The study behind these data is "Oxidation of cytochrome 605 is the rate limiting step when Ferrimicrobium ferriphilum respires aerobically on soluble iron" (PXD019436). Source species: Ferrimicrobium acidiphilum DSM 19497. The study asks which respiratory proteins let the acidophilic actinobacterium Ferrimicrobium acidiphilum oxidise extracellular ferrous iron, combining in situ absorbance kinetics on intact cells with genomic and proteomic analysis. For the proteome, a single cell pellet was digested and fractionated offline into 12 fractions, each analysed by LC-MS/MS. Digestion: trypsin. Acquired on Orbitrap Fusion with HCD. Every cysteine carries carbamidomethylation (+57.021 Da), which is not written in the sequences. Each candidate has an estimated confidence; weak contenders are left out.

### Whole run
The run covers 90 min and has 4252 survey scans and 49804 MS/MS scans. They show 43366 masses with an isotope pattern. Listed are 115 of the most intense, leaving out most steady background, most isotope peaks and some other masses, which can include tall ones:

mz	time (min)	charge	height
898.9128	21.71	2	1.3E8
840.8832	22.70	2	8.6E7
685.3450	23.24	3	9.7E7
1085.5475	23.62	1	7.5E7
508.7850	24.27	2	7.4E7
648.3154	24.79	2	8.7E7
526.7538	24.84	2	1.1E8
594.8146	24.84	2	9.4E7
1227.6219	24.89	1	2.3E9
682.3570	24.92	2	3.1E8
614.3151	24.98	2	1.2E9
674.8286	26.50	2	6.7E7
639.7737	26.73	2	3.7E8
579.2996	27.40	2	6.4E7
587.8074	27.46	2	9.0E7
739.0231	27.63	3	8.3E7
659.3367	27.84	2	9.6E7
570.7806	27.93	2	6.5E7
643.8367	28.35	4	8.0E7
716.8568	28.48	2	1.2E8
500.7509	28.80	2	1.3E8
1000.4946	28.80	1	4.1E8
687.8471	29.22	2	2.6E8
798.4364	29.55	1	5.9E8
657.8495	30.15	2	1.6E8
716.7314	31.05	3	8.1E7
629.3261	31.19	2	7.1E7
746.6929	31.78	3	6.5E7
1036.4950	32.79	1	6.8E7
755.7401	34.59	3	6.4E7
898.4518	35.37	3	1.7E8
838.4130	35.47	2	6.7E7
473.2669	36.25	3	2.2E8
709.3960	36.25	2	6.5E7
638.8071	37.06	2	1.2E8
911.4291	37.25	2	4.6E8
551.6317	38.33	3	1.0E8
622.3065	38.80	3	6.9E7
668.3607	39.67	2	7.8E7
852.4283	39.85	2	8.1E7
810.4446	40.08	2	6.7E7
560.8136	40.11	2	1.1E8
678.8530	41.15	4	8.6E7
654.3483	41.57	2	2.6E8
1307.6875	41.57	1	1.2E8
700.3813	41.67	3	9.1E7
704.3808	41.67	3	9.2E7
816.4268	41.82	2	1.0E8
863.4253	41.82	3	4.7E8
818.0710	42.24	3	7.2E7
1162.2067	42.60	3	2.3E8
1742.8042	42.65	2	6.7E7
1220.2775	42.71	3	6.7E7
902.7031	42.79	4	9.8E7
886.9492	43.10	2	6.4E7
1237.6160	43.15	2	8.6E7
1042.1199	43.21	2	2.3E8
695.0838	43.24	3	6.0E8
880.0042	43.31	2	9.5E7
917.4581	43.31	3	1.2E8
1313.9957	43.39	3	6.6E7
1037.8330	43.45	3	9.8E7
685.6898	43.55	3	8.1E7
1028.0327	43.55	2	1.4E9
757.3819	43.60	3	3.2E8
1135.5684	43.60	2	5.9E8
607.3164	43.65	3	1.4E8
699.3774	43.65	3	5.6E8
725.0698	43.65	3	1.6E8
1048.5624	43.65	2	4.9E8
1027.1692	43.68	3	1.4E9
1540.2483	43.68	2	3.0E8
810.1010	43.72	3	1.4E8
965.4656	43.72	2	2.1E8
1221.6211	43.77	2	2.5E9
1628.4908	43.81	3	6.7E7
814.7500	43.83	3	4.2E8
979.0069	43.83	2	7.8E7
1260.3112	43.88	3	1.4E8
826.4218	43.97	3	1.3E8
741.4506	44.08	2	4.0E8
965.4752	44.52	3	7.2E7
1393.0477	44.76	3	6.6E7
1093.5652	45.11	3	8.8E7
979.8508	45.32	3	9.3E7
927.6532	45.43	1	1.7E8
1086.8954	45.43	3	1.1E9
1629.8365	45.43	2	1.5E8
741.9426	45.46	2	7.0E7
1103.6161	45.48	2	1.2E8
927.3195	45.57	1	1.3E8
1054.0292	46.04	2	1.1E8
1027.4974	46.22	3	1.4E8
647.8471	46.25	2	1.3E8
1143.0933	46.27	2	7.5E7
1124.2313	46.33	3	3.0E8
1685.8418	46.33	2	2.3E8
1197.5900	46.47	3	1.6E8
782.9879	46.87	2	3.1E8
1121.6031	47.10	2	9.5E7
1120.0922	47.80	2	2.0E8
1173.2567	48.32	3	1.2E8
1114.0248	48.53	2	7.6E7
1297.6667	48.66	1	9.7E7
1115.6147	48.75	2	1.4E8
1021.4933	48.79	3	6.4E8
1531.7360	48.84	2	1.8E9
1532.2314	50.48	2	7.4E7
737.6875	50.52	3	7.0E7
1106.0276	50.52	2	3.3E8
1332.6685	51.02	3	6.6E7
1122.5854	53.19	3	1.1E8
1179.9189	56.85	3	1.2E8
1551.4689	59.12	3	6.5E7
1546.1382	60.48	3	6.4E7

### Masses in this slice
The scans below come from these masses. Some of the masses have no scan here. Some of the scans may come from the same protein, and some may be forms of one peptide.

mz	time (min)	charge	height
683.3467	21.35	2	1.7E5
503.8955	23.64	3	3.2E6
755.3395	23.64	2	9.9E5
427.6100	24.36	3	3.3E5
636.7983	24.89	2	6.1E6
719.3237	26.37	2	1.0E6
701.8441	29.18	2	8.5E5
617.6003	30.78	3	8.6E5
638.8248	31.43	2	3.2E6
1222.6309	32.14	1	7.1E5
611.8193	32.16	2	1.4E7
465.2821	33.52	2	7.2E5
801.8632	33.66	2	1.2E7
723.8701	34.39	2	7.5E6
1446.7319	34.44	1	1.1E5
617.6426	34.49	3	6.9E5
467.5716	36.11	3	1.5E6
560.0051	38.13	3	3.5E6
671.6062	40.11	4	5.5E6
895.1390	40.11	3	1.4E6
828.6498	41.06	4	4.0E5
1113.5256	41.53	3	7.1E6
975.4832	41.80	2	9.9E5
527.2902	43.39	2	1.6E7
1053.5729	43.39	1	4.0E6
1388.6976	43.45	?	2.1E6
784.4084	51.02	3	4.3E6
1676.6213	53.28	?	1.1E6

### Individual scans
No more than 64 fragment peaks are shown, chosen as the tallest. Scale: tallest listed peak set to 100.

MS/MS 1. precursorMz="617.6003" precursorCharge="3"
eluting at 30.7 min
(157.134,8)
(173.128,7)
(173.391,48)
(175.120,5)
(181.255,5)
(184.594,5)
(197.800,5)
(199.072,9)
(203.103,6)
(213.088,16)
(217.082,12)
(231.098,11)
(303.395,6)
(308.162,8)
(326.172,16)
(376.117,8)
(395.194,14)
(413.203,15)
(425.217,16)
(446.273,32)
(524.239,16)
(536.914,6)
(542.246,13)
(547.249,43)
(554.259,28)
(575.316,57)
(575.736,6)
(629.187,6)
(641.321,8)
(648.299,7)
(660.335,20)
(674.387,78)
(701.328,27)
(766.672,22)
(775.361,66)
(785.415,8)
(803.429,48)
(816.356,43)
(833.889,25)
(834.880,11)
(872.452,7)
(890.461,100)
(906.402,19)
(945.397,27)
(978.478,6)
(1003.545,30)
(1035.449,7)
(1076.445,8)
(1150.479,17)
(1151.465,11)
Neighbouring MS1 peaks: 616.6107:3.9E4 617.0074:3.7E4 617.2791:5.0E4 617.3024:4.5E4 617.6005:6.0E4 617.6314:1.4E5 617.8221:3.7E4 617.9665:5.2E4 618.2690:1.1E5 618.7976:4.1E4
Explained peaks:
mz,ion
175.120,y1
425.217,y3
554.259,y4
701.328,y5
816.356,y6
945.397,y7
1076.445,y8
547.249,b5
660.335,b6
775.361,b7
906.402,b8
1035.449,b9
1150.479,b10
575.736,b10(2+)
376.117,internal-DME
ID: RSSSEIDMEDFEYSR
ID confidence: high
From: ATP-dependent zinc metalloprotease FtsH (ftsH1, A0A0D8FZ00)
Apparently also in the isolation window: ETLSEVEGTLR [z=2] - b2 231.098, y4 446.273, y5 575.316, y6 674.387, y7 803.429, y8 890.461, y9 1003.545

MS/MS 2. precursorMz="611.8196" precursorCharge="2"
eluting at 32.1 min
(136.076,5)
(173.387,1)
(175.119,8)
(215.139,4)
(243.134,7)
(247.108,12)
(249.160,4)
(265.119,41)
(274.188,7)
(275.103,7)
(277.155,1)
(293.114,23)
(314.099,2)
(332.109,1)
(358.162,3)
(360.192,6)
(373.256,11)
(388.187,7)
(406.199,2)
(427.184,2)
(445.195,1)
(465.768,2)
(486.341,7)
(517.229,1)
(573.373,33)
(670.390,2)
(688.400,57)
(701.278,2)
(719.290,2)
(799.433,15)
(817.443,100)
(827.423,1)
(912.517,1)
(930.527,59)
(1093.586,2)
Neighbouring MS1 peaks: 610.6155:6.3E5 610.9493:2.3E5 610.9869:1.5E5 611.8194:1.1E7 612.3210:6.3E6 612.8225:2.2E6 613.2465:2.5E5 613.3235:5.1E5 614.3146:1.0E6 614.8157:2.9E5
Explained peaks:
mz,ion
175.119,y1
274.188,y2
373.256,y3
486.341,y4
573.373,y5
688.400,y6
817.443,y7
930.527,y8
465.768,y8(2+)
1093.586,y9
293.114,b2
406.199,b3
670.390,y6-18
799.433,y7-18
912.517,y8-18
275.103,b2-18
388.187,b3-18
517.229,b4-18
719.290,b6-18
265.119,a2
215.139,internal-IE-28
243.134,internal-IE
249.160,internal-YI-28
277.155,internal-YI
314.099,internal-EDS-18
332.109,internal-EDS
358.162,internal-IED
445.195,internal-IEDS
136.076,immonium Y
ID: EYIEDSLVVR
ID confidence: high
From: ATP-dependent zinc metalloprotease FtsH (ftsH1, A0A0D8FZ00)

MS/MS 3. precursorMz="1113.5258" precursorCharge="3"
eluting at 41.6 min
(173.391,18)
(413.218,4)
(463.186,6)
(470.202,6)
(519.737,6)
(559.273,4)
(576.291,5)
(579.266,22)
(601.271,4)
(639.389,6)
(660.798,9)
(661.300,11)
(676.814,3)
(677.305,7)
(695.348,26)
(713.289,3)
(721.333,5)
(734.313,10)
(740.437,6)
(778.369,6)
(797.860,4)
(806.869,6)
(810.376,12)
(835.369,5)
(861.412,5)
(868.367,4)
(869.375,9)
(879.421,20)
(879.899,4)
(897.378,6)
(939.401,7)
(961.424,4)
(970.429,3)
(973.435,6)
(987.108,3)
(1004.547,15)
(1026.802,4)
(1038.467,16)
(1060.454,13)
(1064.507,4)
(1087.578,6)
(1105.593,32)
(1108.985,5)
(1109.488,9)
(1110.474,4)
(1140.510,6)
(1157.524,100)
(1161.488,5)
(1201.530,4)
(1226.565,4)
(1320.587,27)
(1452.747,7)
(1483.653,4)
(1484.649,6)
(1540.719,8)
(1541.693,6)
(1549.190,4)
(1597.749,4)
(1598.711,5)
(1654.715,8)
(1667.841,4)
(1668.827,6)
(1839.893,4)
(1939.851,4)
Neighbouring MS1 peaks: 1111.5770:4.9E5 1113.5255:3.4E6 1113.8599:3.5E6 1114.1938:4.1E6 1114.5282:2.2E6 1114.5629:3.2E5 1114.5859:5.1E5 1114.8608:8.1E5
Explained peaks:
mz,ion
1157.524,y10
579.266,y10(2+)
1140.510,b11-18
ID: IGPM(ox)AWGSQN(deam)VVFLGEDLLHSSDYSDRTAR
ID confidence: very low
Lower-ranked matches: IGPM(ox)AWGSQ(deam)NVVFLGEDLLHSSDYSDRTAR (very low)
From: ATP-dependent zinc metalloprotease FtsH (ftsH1, A0A0D8FZ00), if the peptide is right

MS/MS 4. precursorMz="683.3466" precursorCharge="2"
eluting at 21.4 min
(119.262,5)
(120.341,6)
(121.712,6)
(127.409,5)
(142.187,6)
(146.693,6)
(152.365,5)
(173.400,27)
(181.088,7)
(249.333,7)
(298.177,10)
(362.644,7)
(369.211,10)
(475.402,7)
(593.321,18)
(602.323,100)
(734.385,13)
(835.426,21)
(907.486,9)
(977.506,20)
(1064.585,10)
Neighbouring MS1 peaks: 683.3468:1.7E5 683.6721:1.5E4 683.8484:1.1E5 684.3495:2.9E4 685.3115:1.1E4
Explained peaks: nothing assigned
ID: no confident match

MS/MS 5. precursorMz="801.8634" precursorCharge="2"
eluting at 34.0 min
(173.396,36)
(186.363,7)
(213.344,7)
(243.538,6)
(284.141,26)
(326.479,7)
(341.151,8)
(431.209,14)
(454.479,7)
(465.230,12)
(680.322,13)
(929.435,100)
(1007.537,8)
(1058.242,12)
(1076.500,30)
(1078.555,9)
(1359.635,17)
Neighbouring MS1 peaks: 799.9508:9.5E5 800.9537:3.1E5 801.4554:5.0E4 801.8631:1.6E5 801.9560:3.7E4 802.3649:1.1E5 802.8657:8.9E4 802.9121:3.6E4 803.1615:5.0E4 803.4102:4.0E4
Explained peaks:
mz,ion
929.435,y8
1076.500,y9
1359.635,y11
680.322,y11(2+)
284.141,internal-PW
431.209,internal-PWF
ID: NEPWFPGDEQVER
ID confidence: fairly high
From: Pyruvate dehydrogenase E1 component (aceE, A0A0D8FY29)

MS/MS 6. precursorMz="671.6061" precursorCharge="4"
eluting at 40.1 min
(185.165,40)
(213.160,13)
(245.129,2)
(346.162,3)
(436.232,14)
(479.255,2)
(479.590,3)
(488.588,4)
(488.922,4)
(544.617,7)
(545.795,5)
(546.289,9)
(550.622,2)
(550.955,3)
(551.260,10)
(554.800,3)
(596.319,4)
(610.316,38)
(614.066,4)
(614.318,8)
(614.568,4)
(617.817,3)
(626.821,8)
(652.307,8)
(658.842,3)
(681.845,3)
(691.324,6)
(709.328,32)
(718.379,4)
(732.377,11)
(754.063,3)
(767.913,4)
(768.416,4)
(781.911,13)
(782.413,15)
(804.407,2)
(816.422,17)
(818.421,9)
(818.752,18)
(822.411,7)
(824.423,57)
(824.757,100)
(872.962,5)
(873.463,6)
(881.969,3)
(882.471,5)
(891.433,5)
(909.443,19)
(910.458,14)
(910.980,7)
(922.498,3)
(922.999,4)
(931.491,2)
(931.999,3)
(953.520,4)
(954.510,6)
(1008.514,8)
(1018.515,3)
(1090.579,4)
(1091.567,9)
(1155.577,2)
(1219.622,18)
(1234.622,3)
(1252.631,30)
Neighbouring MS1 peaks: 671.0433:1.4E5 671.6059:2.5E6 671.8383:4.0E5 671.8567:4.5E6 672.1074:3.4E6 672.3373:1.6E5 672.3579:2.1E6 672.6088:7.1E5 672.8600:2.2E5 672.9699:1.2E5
Explained peaks:
mz,ion
436.232,y4
551.260,y5
652.307,y6
709.328,y7
822.411,y8
909.443,y9
1008.514,y10
1155.577,y11
1252.631,y12
626.821,y12(2+)
824.423,y22(3+)
213.160,b2
691.324,y7-18
346.162,y7-18(2+)
804.407,y8-18
891.433,y9-18
1234.622,y12-18
617.817,y12-18(2+)
922.498,b16-18(2+)
922.999,b16-17(2+)
185.165,a2
245.129,internal-PF
824.757,y22(3+) isotope
ID: LVPDQIRPFVHQ(deam)PFVSLGTDGFGR
ID confidence: low
Lower-ranked matches: LVPDQ(deam)IRPFVHQPFVSLGTDGFGR (low)
From: Pyruvate dehydrogenase E1 component (aceE, A0A0D8FY29), if the peptide is right

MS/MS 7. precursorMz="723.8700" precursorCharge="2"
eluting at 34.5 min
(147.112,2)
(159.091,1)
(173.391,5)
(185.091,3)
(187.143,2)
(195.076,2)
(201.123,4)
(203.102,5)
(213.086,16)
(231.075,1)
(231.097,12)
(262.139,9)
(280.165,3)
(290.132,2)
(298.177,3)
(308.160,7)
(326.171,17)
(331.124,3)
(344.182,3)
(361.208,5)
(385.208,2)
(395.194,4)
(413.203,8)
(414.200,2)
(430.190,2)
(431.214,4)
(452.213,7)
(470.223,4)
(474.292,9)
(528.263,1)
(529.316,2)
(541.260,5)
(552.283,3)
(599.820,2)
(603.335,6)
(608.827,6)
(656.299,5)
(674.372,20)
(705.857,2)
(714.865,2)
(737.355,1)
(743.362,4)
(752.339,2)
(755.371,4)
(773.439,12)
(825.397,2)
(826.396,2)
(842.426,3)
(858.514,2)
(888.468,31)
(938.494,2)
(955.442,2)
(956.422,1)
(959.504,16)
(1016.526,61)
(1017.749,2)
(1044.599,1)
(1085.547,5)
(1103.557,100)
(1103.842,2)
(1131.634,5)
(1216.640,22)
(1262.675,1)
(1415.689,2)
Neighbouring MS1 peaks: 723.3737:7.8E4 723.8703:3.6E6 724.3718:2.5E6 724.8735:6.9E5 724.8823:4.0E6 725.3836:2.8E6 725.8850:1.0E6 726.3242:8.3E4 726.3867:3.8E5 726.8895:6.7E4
Explained peaks:
mz,ion
147.112,y1
262.139,y2
361.208,y3
474.292,y4
603.335,y5
674.372,y6
773.439,y7
888.468,y8
959.504,y9
1016.526,y10
1103.557,y11
552.283,y11(2+)
1216.640,y12
608.827,y12(2+)
231.097,b2
344.182,b3
431.214,b4
1085.547,y11-18
599.820,y12-18(2+)
213.086,b2-18
326.171,b3-18
413.203,b4-18
470.223,b5-18
541.260,b6-18
826.396,b9-18
955.442,b10-18
203.102,a2
714.865,precursor-18(2+)
201.123,internal-IS
331.124,internal-SGAD
ID: ETISGADVAELVDK
ID confidence: high
From: ATP-dependent zinc metalloprotease FtsH (ftsH1, A0A0D8FZ00)

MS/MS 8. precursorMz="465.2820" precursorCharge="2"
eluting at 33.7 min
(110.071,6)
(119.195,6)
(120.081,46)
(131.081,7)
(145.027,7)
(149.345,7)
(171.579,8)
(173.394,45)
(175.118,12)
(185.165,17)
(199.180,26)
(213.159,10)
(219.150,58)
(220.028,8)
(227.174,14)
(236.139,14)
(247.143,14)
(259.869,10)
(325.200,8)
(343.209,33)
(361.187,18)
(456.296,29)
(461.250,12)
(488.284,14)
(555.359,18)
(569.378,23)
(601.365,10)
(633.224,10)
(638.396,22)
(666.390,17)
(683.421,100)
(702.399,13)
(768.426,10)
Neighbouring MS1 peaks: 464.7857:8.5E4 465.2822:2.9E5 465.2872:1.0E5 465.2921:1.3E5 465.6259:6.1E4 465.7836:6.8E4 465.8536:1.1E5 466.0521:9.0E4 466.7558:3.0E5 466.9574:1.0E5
Explained peaks:
mz,ion
175.118,y1
343.209,y3
456.296,y4
569.378,y5
683.421,y6
247.143,b2
361.187,b3
325.200,y3-18
666.390,b6-18
219.150,a2
199.180,internal-LL-28
227.174,internal-LL
120.081,immonium F
ID: FVNLLPAR
ID confidence: high
From: Competence protein A (FEAC_24820, A0A0D8FS67)

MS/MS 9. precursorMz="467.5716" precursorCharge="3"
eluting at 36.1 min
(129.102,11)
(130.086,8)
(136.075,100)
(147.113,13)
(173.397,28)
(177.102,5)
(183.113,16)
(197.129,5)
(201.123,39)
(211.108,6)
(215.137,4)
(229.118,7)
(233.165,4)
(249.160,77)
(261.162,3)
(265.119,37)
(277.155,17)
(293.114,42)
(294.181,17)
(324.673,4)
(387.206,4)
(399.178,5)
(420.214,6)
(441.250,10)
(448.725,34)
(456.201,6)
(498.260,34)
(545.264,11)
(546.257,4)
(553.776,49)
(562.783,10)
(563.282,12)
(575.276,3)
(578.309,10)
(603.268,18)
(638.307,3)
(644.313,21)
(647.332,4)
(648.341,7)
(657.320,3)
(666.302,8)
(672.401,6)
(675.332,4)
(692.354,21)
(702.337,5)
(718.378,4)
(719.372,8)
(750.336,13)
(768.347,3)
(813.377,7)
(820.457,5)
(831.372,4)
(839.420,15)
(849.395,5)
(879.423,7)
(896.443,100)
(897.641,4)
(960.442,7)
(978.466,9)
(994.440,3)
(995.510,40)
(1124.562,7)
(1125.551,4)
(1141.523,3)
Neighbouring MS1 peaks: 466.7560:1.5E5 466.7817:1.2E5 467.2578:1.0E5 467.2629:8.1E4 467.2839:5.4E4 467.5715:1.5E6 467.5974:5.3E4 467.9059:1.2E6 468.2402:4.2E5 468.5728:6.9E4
Explained peaks:
mz,ion
147.113,y1
294.181,y2
441.250,y3
578.309,y4
692.354,y5
839.420,y6
420.214,y6(2+)
896.443,y7
448.725,y7(2+)
995.510,y8
498.260,y8(2+)
1124.562,y9
562.783,y9(2+)
644.313,y10(2+)
277.155,b2
129.102,y1-18
130.086,y1-17
675.332,y5-17
879.423,y7-17
553.776,y9-18(2+)
545.264,b9-18(2+)
249.160,a2
201.123,internal-EV-28
211.108,internal-EV-18
229.118,internal-EV
265.119,internal-YE-28
293.114,internal-YE
399.178,internal-FNH
456.201,internal-GFNH
136.075,immonium Y
563.282,y9(2+) isotope
ID: LYEVGFNHFFK
ID confidence: high
From: Pyruvate dehydrogenase E1 component (aceE, A0A0D8FY29)

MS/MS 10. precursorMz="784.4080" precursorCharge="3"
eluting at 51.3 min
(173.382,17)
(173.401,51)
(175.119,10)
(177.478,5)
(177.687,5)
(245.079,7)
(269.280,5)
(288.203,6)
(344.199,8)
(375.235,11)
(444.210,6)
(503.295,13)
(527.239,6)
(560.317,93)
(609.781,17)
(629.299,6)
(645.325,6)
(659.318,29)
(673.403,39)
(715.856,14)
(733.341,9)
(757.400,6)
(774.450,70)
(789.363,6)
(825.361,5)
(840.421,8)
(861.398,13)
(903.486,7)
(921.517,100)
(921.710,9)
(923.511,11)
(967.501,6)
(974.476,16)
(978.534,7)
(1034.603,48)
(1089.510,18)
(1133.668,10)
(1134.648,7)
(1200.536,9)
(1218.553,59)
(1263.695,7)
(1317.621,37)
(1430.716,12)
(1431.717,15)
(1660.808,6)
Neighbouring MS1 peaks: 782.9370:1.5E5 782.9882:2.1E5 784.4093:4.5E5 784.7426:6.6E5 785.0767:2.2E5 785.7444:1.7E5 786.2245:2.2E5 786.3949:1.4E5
Explained peaks:
mz,ion
175.119,y1
288.203,y2
375.235,y3
503.295,y4
560.317,y5
673.403,y6
774.450,y7
921.517,y8
1034.603,y9
1133.668,y10
444.210,b5
733.341,b8
861.398,b10
974.476,b11
1089.510,b12
1218.553,b13
1317.621,b14
1430.716,b15
1200.536,b13-18
1660.808,b17-18
245.079,internal-DE
1431.717,b15 isotope
ID: PASTSTTSGALDEVLFTLGQSLR
ID confidence: high
From: MarR family protein (FEAC_28320, A0A0D8FT45)

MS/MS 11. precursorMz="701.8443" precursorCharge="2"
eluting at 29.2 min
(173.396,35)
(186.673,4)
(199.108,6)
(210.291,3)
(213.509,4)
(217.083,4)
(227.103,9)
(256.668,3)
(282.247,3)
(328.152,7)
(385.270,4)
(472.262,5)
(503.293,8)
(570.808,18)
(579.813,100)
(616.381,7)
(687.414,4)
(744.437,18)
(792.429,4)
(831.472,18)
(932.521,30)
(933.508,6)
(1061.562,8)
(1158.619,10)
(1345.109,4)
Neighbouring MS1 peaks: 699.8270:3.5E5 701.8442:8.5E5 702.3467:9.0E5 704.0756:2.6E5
Explained peaks:
mz,ion
503.293,y5
616.381,y6
687.414,y7
744.437,y8
831.472,y9
932.521,y10
1061.562,y11
1158.619,y12
579.813,y12(2+)
570.808,y12-18(2+)
217.083,a2
199.108,internal-EP-28
227.103,internal-EP
328.152,internal-PET
ID: DEPETSGALSLAGR
ID confidence: high
From: Pyruvate dehydrogenase E1 component (aceE, A0A0D8FY29)

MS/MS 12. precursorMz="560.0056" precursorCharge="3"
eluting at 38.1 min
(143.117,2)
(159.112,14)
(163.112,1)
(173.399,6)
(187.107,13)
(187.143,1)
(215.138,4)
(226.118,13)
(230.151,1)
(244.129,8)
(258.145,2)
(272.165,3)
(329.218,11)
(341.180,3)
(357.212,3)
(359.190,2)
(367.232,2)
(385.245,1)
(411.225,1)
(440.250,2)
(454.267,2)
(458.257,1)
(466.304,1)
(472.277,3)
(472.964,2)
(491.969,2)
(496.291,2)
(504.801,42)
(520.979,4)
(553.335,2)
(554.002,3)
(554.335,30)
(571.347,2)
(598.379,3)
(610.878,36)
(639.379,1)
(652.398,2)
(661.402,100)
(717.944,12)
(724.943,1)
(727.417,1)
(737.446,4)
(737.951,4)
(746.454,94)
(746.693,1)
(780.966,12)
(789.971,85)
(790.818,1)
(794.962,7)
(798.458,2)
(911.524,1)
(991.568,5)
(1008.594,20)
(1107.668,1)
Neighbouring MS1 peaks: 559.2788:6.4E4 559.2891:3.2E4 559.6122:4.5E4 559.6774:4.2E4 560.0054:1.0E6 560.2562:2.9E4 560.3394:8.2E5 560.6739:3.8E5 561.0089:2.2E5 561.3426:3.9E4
Explained peaks:
mz,ion
598.379,y5
727.417,y6
798.458,y7
1008.594,y9
504.801,y9(2+)
1107.668,y10
554.335,y10(2+)
610.878,y11(2+)
661.402,y12(2+)
717.944,y13(2+)
746.454,y14(2+)
789.971,y15(2+)
187.107,b2
244.129,b3
357.212,b4
458.257,b5
571.347,b6
991.568,y9-17
496.291,y9-17(2+)
737.446,y14-18(2+)
780.966,y15-18(2+)
226.118,b3-18
440.250,b5-18
553.335,b6-18
652.398,b7-18
159.112,a2
329.218,a4
554.002,precursor-18(3+)
187.143,internal-LT-28
215.138,internal-LT
258.145,internal-SGL
359.190,internal-SGLT
385.245,internal-GLTL
411.225,internal-PIAE
737.951,y14-18(2+) isotope
ID: VSGLTLVPIAELGRPR
ID confidence: high
From: Aerobic cobaltochelatase subunit CobN (cobN, A0A0D8FQX3)

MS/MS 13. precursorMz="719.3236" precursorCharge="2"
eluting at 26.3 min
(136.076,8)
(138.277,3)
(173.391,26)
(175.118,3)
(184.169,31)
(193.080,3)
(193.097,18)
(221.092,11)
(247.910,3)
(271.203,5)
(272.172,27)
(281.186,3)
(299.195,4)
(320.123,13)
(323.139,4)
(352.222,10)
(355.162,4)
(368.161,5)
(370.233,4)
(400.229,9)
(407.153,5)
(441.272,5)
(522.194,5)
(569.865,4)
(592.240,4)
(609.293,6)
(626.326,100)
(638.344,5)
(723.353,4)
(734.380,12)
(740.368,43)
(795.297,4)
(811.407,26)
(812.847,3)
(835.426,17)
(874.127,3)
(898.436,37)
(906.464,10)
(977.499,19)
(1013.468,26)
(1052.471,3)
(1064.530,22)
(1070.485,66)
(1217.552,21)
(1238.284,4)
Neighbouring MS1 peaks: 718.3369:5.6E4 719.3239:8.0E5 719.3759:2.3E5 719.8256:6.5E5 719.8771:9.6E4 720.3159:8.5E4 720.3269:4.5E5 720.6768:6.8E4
Explained peaks:
mz,ion
175.118,y1
272.172,y2
400.229,y3
626.326,y5
740.368,y6
811.407,y7
898.436,y8
1013.468,y9
1070.485,y10
1217.552,y11
221.092,b2
368.161,b3
1052.471,y10-18
522.194,b5-18
795.297,b8-17
193.097,a2
320.123,internal-FGD
355.162,internal-PEQ
407.153,internal-FGDS
136.076,immonium Y
ID: GYFGDSANPEQPR
ID confidence: high
From: Aerobic cobaltochelatase subunit CobN (cobN, A0A0D8FQX3)

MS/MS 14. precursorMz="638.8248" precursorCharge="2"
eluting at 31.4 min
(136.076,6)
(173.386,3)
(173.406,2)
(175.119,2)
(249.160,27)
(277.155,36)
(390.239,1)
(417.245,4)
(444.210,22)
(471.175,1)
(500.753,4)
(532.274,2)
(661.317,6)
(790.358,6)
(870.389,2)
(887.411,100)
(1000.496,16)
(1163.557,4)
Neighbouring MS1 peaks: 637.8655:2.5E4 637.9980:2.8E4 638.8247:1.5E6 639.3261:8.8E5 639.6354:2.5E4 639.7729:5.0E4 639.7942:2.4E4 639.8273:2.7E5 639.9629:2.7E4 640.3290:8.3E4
Explained peaks:
mz,ion
175.119,y1
417.245,y3
532.274,y4
661.317,y5
790.358,y6
887.411,y7
444.210,y7(2+)
1000.496,y8
500.753,y8(2+)
1163.557,y9
277.155,b2
390.239,b3
870.389,y7-17
249.160,a2
471.175,internal-PEED
136.076,immonium Y
ID: IYIPEEDIER
ID confidence: high
From: All-trans-phytoene synthase (crtB, A0A0D8FX05)

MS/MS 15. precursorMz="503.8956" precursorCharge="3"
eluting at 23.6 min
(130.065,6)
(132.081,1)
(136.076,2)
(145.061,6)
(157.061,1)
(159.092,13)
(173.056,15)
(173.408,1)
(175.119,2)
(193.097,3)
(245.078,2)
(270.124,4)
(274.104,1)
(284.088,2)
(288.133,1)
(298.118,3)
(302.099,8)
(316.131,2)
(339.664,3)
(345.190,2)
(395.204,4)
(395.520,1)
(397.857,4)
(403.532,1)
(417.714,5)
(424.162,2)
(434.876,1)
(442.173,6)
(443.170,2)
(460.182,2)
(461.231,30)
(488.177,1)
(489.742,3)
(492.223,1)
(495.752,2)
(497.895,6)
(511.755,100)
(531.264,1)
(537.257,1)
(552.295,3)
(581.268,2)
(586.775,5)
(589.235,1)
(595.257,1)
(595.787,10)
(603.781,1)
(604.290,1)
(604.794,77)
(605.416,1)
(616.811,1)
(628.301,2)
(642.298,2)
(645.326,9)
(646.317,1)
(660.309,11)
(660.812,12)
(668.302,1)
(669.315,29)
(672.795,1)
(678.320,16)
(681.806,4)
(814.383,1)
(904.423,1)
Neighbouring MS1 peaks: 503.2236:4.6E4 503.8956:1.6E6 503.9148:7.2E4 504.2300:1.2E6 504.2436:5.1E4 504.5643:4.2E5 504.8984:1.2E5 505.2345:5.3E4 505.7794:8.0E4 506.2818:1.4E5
Explained peaks:
mz,ion
175.119,y1
395.204,y3
581.268,y5
678.320,y6
339.664,y6(2+)
417.714,y7(2+)
461.231,y8(2+)
511.755,y9(2+)
604.794,y10(2+)
403.532,y10(3+)
669.315,y11(2+)
173.056,b2
302.099,b3
488.177,b4
660.309,y6-18
904.423,y8-17
595.787,y10-18(2+)
284.088,b3-18
145.061,a2
274.104,a3
460.182,a4
497.895,precursor-18(3+)
245.078,internal-DE
270.124,internal-WT-18
288.133,internal-WT
298.118,internal-EW-18
316.131,internal-EW
345.190,internal-TSR
531.264,internal-WTSR
136.076,immonium Y
159.092,immonium W
ID: GDEWTSRPGEGYR
ID confidence: high
From: Metallo-beta-lactamase domain-containing protein 1 (gloB5, A0A0D8FQ89)

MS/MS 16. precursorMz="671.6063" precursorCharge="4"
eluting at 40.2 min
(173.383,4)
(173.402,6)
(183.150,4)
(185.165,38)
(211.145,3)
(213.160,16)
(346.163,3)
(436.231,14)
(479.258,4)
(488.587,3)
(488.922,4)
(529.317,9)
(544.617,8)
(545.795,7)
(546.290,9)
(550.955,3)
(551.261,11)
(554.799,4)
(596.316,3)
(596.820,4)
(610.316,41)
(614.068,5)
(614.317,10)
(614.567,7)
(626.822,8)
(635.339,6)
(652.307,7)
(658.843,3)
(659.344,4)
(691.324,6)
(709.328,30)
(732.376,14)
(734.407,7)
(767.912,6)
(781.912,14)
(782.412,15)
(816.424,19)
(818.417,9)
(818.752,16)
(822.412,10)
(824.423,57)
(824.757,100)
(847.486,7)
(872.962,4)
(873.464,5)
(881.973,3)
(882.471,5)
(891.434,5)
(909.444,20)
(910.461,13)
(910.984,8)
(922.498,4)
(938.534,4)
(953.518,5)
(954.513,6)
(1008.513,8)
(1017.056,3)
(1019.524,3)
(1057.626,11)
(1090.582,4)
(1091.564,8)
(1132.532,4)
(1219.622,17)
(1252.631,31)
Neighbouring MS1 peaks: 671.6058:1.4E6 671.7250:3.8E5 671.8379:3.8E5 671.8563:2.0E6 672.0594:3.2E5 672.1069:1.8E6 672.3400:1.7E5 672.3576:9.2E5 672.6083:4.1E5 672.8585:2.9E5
Explained peaks:
mz,ion
436.231,y4
551.261,y5
652.307,y6
709.328,y7
822.412,y8
909.444,y9
1008.513,y10
1252.631,y12
626.822,y12(2+)
824.423,y22(3+)
213.160,b2
691.324,y7-18
346.163,y7-18(2+)
891.434,y9-18
922.498,b16-18(2+)
185.165,a2
824.757,y22(3+) isotope
ID: LVPDQIRPFVHQ(deam)PFVSLGTDGFGR
ID confidence: low
Lower-ranked matches: LVPDQ(deam)IRPFVHQPFVSLGTDGFGR (very low)
From: Pyruvate dehydrogenase E1 component (aceE, A0A0D8FY29), if the peptide is right

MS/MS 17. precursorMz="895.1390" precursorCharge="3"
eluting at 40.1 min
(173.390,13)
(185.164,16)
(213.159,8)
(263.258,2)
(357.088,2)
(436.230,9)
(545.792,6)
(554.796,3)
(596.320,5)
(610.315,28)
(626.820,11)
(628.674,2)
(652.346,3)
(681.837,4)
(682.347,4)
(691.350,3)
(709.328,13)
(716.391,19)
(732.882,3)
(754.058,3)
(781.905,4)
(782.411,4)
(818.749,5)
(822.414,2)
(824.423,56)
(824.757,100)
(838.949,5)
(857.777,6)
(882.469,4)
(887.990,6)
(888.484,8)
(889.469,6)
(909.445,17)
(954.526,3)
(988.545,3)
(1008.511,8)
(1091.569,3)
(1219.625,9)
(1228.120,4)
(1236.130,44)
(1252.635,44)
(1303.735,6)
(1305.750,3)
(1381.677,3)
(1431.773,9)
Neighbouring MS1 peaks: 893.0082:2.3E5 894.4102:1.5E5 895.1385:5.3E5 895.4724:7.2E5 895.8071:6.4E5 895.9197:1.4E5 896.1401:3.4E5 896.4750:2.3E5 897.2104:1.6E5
Explained peaks:
mz,ion
436.230,y4
709.328,y7
822.414,y8
909.445,y9
1008.511,y10
1252.635,y12
626.820,y12(2+)
1381.677,y13
1236.130,y22(2+)
824.423,y22(3+)
213.159,b2
1431.773,b12
716.391,b12(2+)
887.990,b15(2+)
185.164,a2
889.469,precursor-17(3+)
824.757,y22(3+) isotope
888.484,b15(2+) isotope
ID: LVPDQIRPFVHQ(deam)PFVSLGTDGFGR
ID confidence: medium
Lower-ranked matches: LVPDQ(deam)IRPFVHQPFVSLGTDGFGR (very low)
From: Pyruvate dehydrogenase E1 component (aceE, A0A0D8FY29)

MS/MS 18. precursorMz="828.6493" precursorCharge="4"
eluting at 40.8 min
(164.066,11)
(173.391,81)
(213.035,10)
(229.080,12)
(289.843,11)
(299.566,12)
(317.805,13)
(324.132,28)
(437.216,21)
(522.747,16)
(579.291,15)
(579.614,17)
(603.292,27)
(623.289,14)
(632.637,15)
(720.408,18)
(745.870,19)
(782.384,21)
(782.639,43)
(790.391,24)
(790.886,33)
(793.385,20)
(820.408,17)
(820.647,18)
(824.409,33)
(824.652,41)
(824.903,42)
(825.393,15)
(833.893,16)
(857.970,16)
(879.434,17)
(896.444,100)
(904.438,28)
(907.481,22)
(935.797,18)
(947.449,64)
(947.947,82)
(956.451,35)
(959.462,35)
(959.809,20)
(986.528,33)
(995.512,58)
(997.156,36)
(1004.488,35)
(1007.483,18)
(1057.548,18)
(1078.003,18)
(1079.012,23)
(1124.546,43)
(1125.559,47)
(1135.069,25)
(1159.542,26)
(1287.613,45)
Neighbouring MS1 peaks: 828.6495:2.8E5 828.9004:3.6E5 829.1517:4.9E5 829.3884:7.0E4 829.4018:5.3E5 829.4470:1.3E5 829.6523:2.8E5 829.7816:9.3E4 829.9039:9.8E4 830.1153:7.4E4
Against scan 9, the neutral mass is about 1910.88 Da heavier. Recurring here: scan 9's y7, y8 and y9.
Explained peaks:
mz,ion
896.444,y7
995.512,y8
1124.546,y9
1287.613,y10
1078.003,y19(2+)
324.132,b3
437.216,b4
623.289,b6
793.385,b8
522.747,b11(2+)
579.291,b12(2+)
790.391,b16(2+)
833.893,b17(2+)
956.451,b20(2+)
1125.559,y20-18(2+)
824.903,b17-18(2+)
825.393,b17-17(2+)
947.449,b20-18(2+)
947.947,b20-17(2+)
1004.488,b21-17(2+)
790.886,b16(2+) isotope
ID: AN(deam)HLADGIGGHLSTYASSASLYEVGFNHFFK
ID confidence: fairly high
From: Pyruvate dehydrogenase E1 component (aceE, A0A0D8FY29)

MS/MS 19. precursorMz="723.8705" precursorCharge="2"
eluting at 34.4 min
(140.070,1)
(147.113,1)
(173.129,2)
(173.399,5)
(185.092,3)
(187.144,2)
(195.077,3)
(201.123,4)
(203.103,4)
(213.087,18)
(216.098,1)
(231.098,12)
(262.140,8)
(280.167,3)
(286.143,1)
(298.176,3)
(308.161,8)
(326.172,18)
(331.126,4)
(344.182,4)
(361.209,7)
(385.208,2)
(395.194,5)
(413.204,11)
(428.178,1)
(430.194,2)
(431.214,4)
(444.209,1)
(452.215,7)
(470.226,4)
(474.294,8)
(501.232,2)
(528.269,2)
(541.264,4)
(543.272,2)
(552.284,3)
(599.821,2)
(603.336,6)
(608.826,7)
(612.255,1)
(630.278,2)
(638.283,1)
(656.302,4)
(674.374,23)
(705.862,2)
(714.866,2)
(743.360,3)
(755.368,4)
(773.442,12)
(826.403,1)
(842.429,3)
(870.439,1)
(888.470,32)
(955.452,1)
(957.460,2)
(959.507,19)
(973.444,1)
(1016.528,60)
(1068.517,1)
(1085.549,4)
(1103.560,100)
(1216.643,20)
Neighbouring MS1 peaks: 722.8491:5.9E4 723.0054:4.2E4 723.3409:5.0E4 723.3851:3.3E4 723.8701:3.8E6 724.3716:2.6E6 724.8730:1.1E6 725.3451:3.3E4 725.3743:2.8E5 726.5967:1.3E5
The same precursor as scan 7 and at about the same time. Shared peaks include scan 7's y7, y8, y9, y10, y11, y11(2+), y12 and y12(2+).
Explained peaks:
mz,ion
147.113,y1
262.140,y2
361.209,y3
474.294,y4
603.336,y5
674.374,y6
773.442,y7
888.470,y8
959.507,y9
1016.528,y10
1103.560,y11
552.284,y11(2+)
1216.643,y12
608.826,y12(2+)
231.098,b2
344.182,b3
431.214,b4
973.444,b10
1085.549,y11-18
599.821,y12-18(2+)
213.087,b2-18
326.172,b3-18
413.204,b4-18
470.226,b5-18
541.264,b6-18
826.403,b9-18
1068.517,b11-18
203.103,a2
714.866,precursor-18(2+)
173.129,internal-IS-28
201.123,internal-IS
216.098,internal-SGA
286.143,internal-ADV
331.126,internal-SGAD
ID: ETISGADVAELVDK
ID confidence: high
From: ATP-dependent zinc metalloprotease FtsH (ftsH1, A0A0D8FZ00)

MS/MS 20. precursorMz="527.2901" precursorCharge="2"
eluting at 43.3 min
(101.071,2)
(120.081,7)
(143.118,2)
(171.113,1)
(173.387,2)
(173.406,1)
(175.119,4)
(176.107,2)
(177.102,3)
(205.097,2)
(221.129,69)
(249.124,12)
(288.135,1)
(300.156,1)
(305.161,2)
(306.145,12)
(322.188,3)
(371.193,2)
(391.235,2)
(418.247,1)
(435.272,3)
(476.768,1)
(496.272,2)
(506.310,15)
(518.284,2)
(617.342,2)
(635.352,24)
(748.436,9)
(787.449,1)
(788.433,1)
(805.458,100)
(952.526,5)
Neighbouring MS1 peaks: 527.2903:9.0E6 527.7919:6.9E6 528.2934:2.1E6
Explained peaks:
mz,ion
175.119,y1
322.188,y2
435.272,y3
506.310,y4
635.352,y5
748.436,y6
805.458,y7
952.526,y8
476.768,y8(2+)
249.124,b2
306.145,b3
305.161,y2-17
418.247,y3-17
617.342,y5-18
787.449,y7-18
788.433,y7-17
288.135,b3-18
221.129,a2
518.284,precursor-18(2+)
143.118,internal-GL-28
171.113,internal-GL
177.102,internal-FG-28
205.097,internal-FG
300.156,internal-GLE
371.193,internal-GLEA
120.081,immonium F
ID: TFGLEALFR
ID confidence: high
From: Pyruvate dehydrogenase E1 component (aceE, A0A0D8FY29)

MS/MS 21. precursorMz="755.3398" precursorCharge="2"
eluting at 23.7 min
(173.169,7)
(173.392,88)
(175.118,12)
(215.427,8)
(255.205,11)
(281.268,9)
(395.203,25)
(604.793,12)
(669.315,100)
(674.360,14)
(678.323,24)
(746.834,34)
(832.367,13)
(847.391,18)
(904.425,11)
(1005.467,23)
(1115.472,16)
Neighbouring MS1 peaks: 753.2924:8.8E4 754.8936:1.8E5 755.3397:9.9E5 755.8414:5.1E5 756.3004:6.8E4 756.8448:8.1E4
The same neutral mass as scan 15, at another charge and at about the same time. Shared peaks include that scan's y1, y3, y6, y10(2+) and y11(2+).
Explained peaks:
mz,ion
175.118,y1
395.203,y3
678.323,y6
604.793,y10(2+)
669.315,y11(2+)
1115.472,b10
904.425,y8-17
1005.467,y9-17
ID: GDEWTSRPGEGYR
ID confidence: fairly high
From: Metallo-beta-lactamase domain-containing protein 1 (gloB5, A0A0D8FQ89)

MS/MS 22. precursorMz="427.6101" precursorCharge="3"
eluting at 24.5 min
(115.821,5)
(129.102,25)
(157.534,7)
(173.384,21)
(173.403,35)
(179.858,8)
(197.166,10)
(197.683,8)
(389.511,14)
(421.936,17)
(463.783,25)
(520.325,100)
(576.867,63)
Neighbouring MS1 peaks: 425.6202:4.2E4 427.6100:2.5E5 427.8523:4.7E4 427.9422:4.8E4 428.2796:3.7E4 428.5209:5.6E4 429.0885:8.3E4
Explained peaks:
mz,ion
463.783,y8(2+)
520.325,y9(2+)
576.867,y10(2+)
421.936,precursor-17(3+)
ID: KIIGSRPIQLR
ID confidence: fairly high
From: Hydroxymethylglutaryl-CoA lyase YngG (yngG2, A0A0D8FUS3)

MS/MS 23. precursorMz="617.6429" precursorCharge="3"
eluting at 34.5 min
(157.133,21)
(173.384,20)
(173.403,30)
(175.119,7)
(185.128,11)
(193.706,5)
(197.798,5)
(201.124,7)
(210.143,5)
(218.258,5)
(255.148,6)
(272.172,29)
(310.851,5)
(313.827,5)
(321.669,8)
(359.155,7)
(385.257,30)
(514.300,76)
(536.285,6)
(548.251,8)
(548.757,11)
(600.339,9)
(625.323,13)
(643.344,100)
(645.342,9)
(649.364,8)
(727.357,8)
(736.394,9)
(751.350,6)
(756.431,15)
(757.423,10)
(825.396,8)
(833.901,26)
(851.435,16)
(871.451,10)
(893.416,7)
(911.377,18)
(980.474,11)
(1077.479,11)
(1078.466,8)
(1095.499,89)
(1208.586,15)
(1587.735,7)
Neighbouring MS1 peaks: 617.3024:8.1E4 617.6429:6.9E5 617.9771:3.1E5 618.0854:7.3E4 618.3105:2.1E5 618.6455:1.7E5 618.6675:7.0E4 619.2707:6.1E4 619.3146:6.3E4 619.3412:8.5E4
Explained peaks:
mz,ion
175.119,y1
272.172,y2
385.257,y3
514.300,y4
643.344,y5
756.431,y6
871.451,y7
833.901,y14(2+)
185.128,b2
536.285,b5
649.364,b6
736.394,b7
851.435,b8
980.474,b9
1095.499,b10
548.251,b10(2+)
1208.586,b11
255.148,y2-17
825.396,y14-17(2+)
1077.479,b10-18
157.133,a2
201.124,internal-LS
548.757,b10(2+) isotope
ID: ALVDHLSDEDLQ(deam)Q(deam)LPR
ID confidence: high
From: Pyruvate dehydrogenase E1 component (aceE, A0A0D8FY29)

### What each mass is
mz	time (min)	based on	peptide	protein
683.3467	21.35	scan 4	unlabelled	-
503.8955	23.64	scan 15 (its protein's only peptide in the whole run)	GDEWTSRPGEGYR	gloB5 (rests on one peptide)
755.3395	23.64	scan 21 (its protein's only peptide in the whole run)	GDEWTSRPGEGYR	gloB5 (rests on one peptide)
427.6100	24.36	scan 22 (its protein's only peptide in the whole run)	KIIGSRPIQLR	yngG2 (rests on one peptide)
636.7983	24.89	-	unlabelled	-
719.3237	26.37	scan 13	GYFGDSANPEQPR	cobN
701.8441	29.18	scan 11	DEPETSGALSLAGR	aceE
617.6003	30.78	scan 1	RSSSEIDMEDFEYSR	ftsH1
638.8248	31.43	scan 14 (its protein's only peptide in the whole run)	IYIPEEDIER	crtB (rests on one peptide)
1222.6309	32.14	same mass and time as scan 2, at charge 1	EYIEDSLVVR	ftsH1
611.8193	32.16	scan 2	EYIEDSLVVR	ftsH1
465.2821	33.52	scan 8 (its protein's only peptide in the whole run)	FVNLLPAR	Competence protein A (A0A0D8FS67) (rests on one peptide)
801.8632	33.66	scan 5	NEPWFPGDEQVER	aceE
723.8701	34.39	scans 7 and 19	ETISGADVAELVDK	ftsH1
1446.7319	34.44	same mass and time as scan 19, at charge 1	ETISGADVAELVDK	ftsH1
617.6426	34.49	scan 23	ALVDHLSDEDLQ(deam)Q(deam)LPR	aceE
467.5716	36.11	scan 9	LYEVGFNHFFK	aceE
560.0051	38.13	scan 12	VSGLTLVPIAELGRPR	cobN
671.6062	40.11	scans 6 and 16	LVPDQIRPFVHQ(deam)PFVSLGTDGFGR (only a guess)	aceE, if the peptide is right
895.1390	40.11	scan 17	LVPDQIRPFVHQ(deam)PFVSLGTDGFGR (site uncertain)	aceE
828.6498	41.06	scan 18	AN(deam)HLADGIGGHLSTYASSASLYEVGFNHFFK	aceE
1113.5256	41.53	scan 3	IGPM(ox)AWGSQN(deam)VVFLGEDLLHSSDYSDRTAR (only a guess)	ftsH1, if the peptide is right
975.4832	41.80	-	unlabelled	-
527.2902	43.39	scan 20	TFGLEALFR	aceE
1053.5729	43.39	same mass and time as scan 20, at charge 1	TFGLEALFR	aceE
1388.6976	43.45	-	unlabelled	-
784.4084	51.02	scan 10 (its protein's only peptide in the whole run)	PASTSTTSGALDEVLFTLGQSLR	MarR family protein (A0A0D8FT45) (rests on one peptide)
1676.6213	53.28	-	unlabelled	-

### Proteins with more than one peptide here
- Scans 1, 2, 7 and 19: 3 peptides of ATP-dependent zinc metalloprotease FtsH (ftsH1, A0A0D8FZ00). These scans cover residues 419-433, 504-513 and 623-636 of its 679 residues. Scan 3 may belong here too.
- Scans 5, 9, 11, 17, 18, 20 and 23: 7 peptides of Pyruvate dehydrogenase E1 component (aceE, A0A0D8FY29). These scans cover residues 121-133, 150-180, 288-301, 400-415, 583-591 and 885-908 of its 963 residues. Scans 6 and 16 may belong here too.
- Scans 12 and 13: 2 peptides of Aerobic cobaltochelatase subunit CobN (cobN, A0A0D8FQX3). These scans cover residues 878-893 and 1043-1055 of its 1180 residues.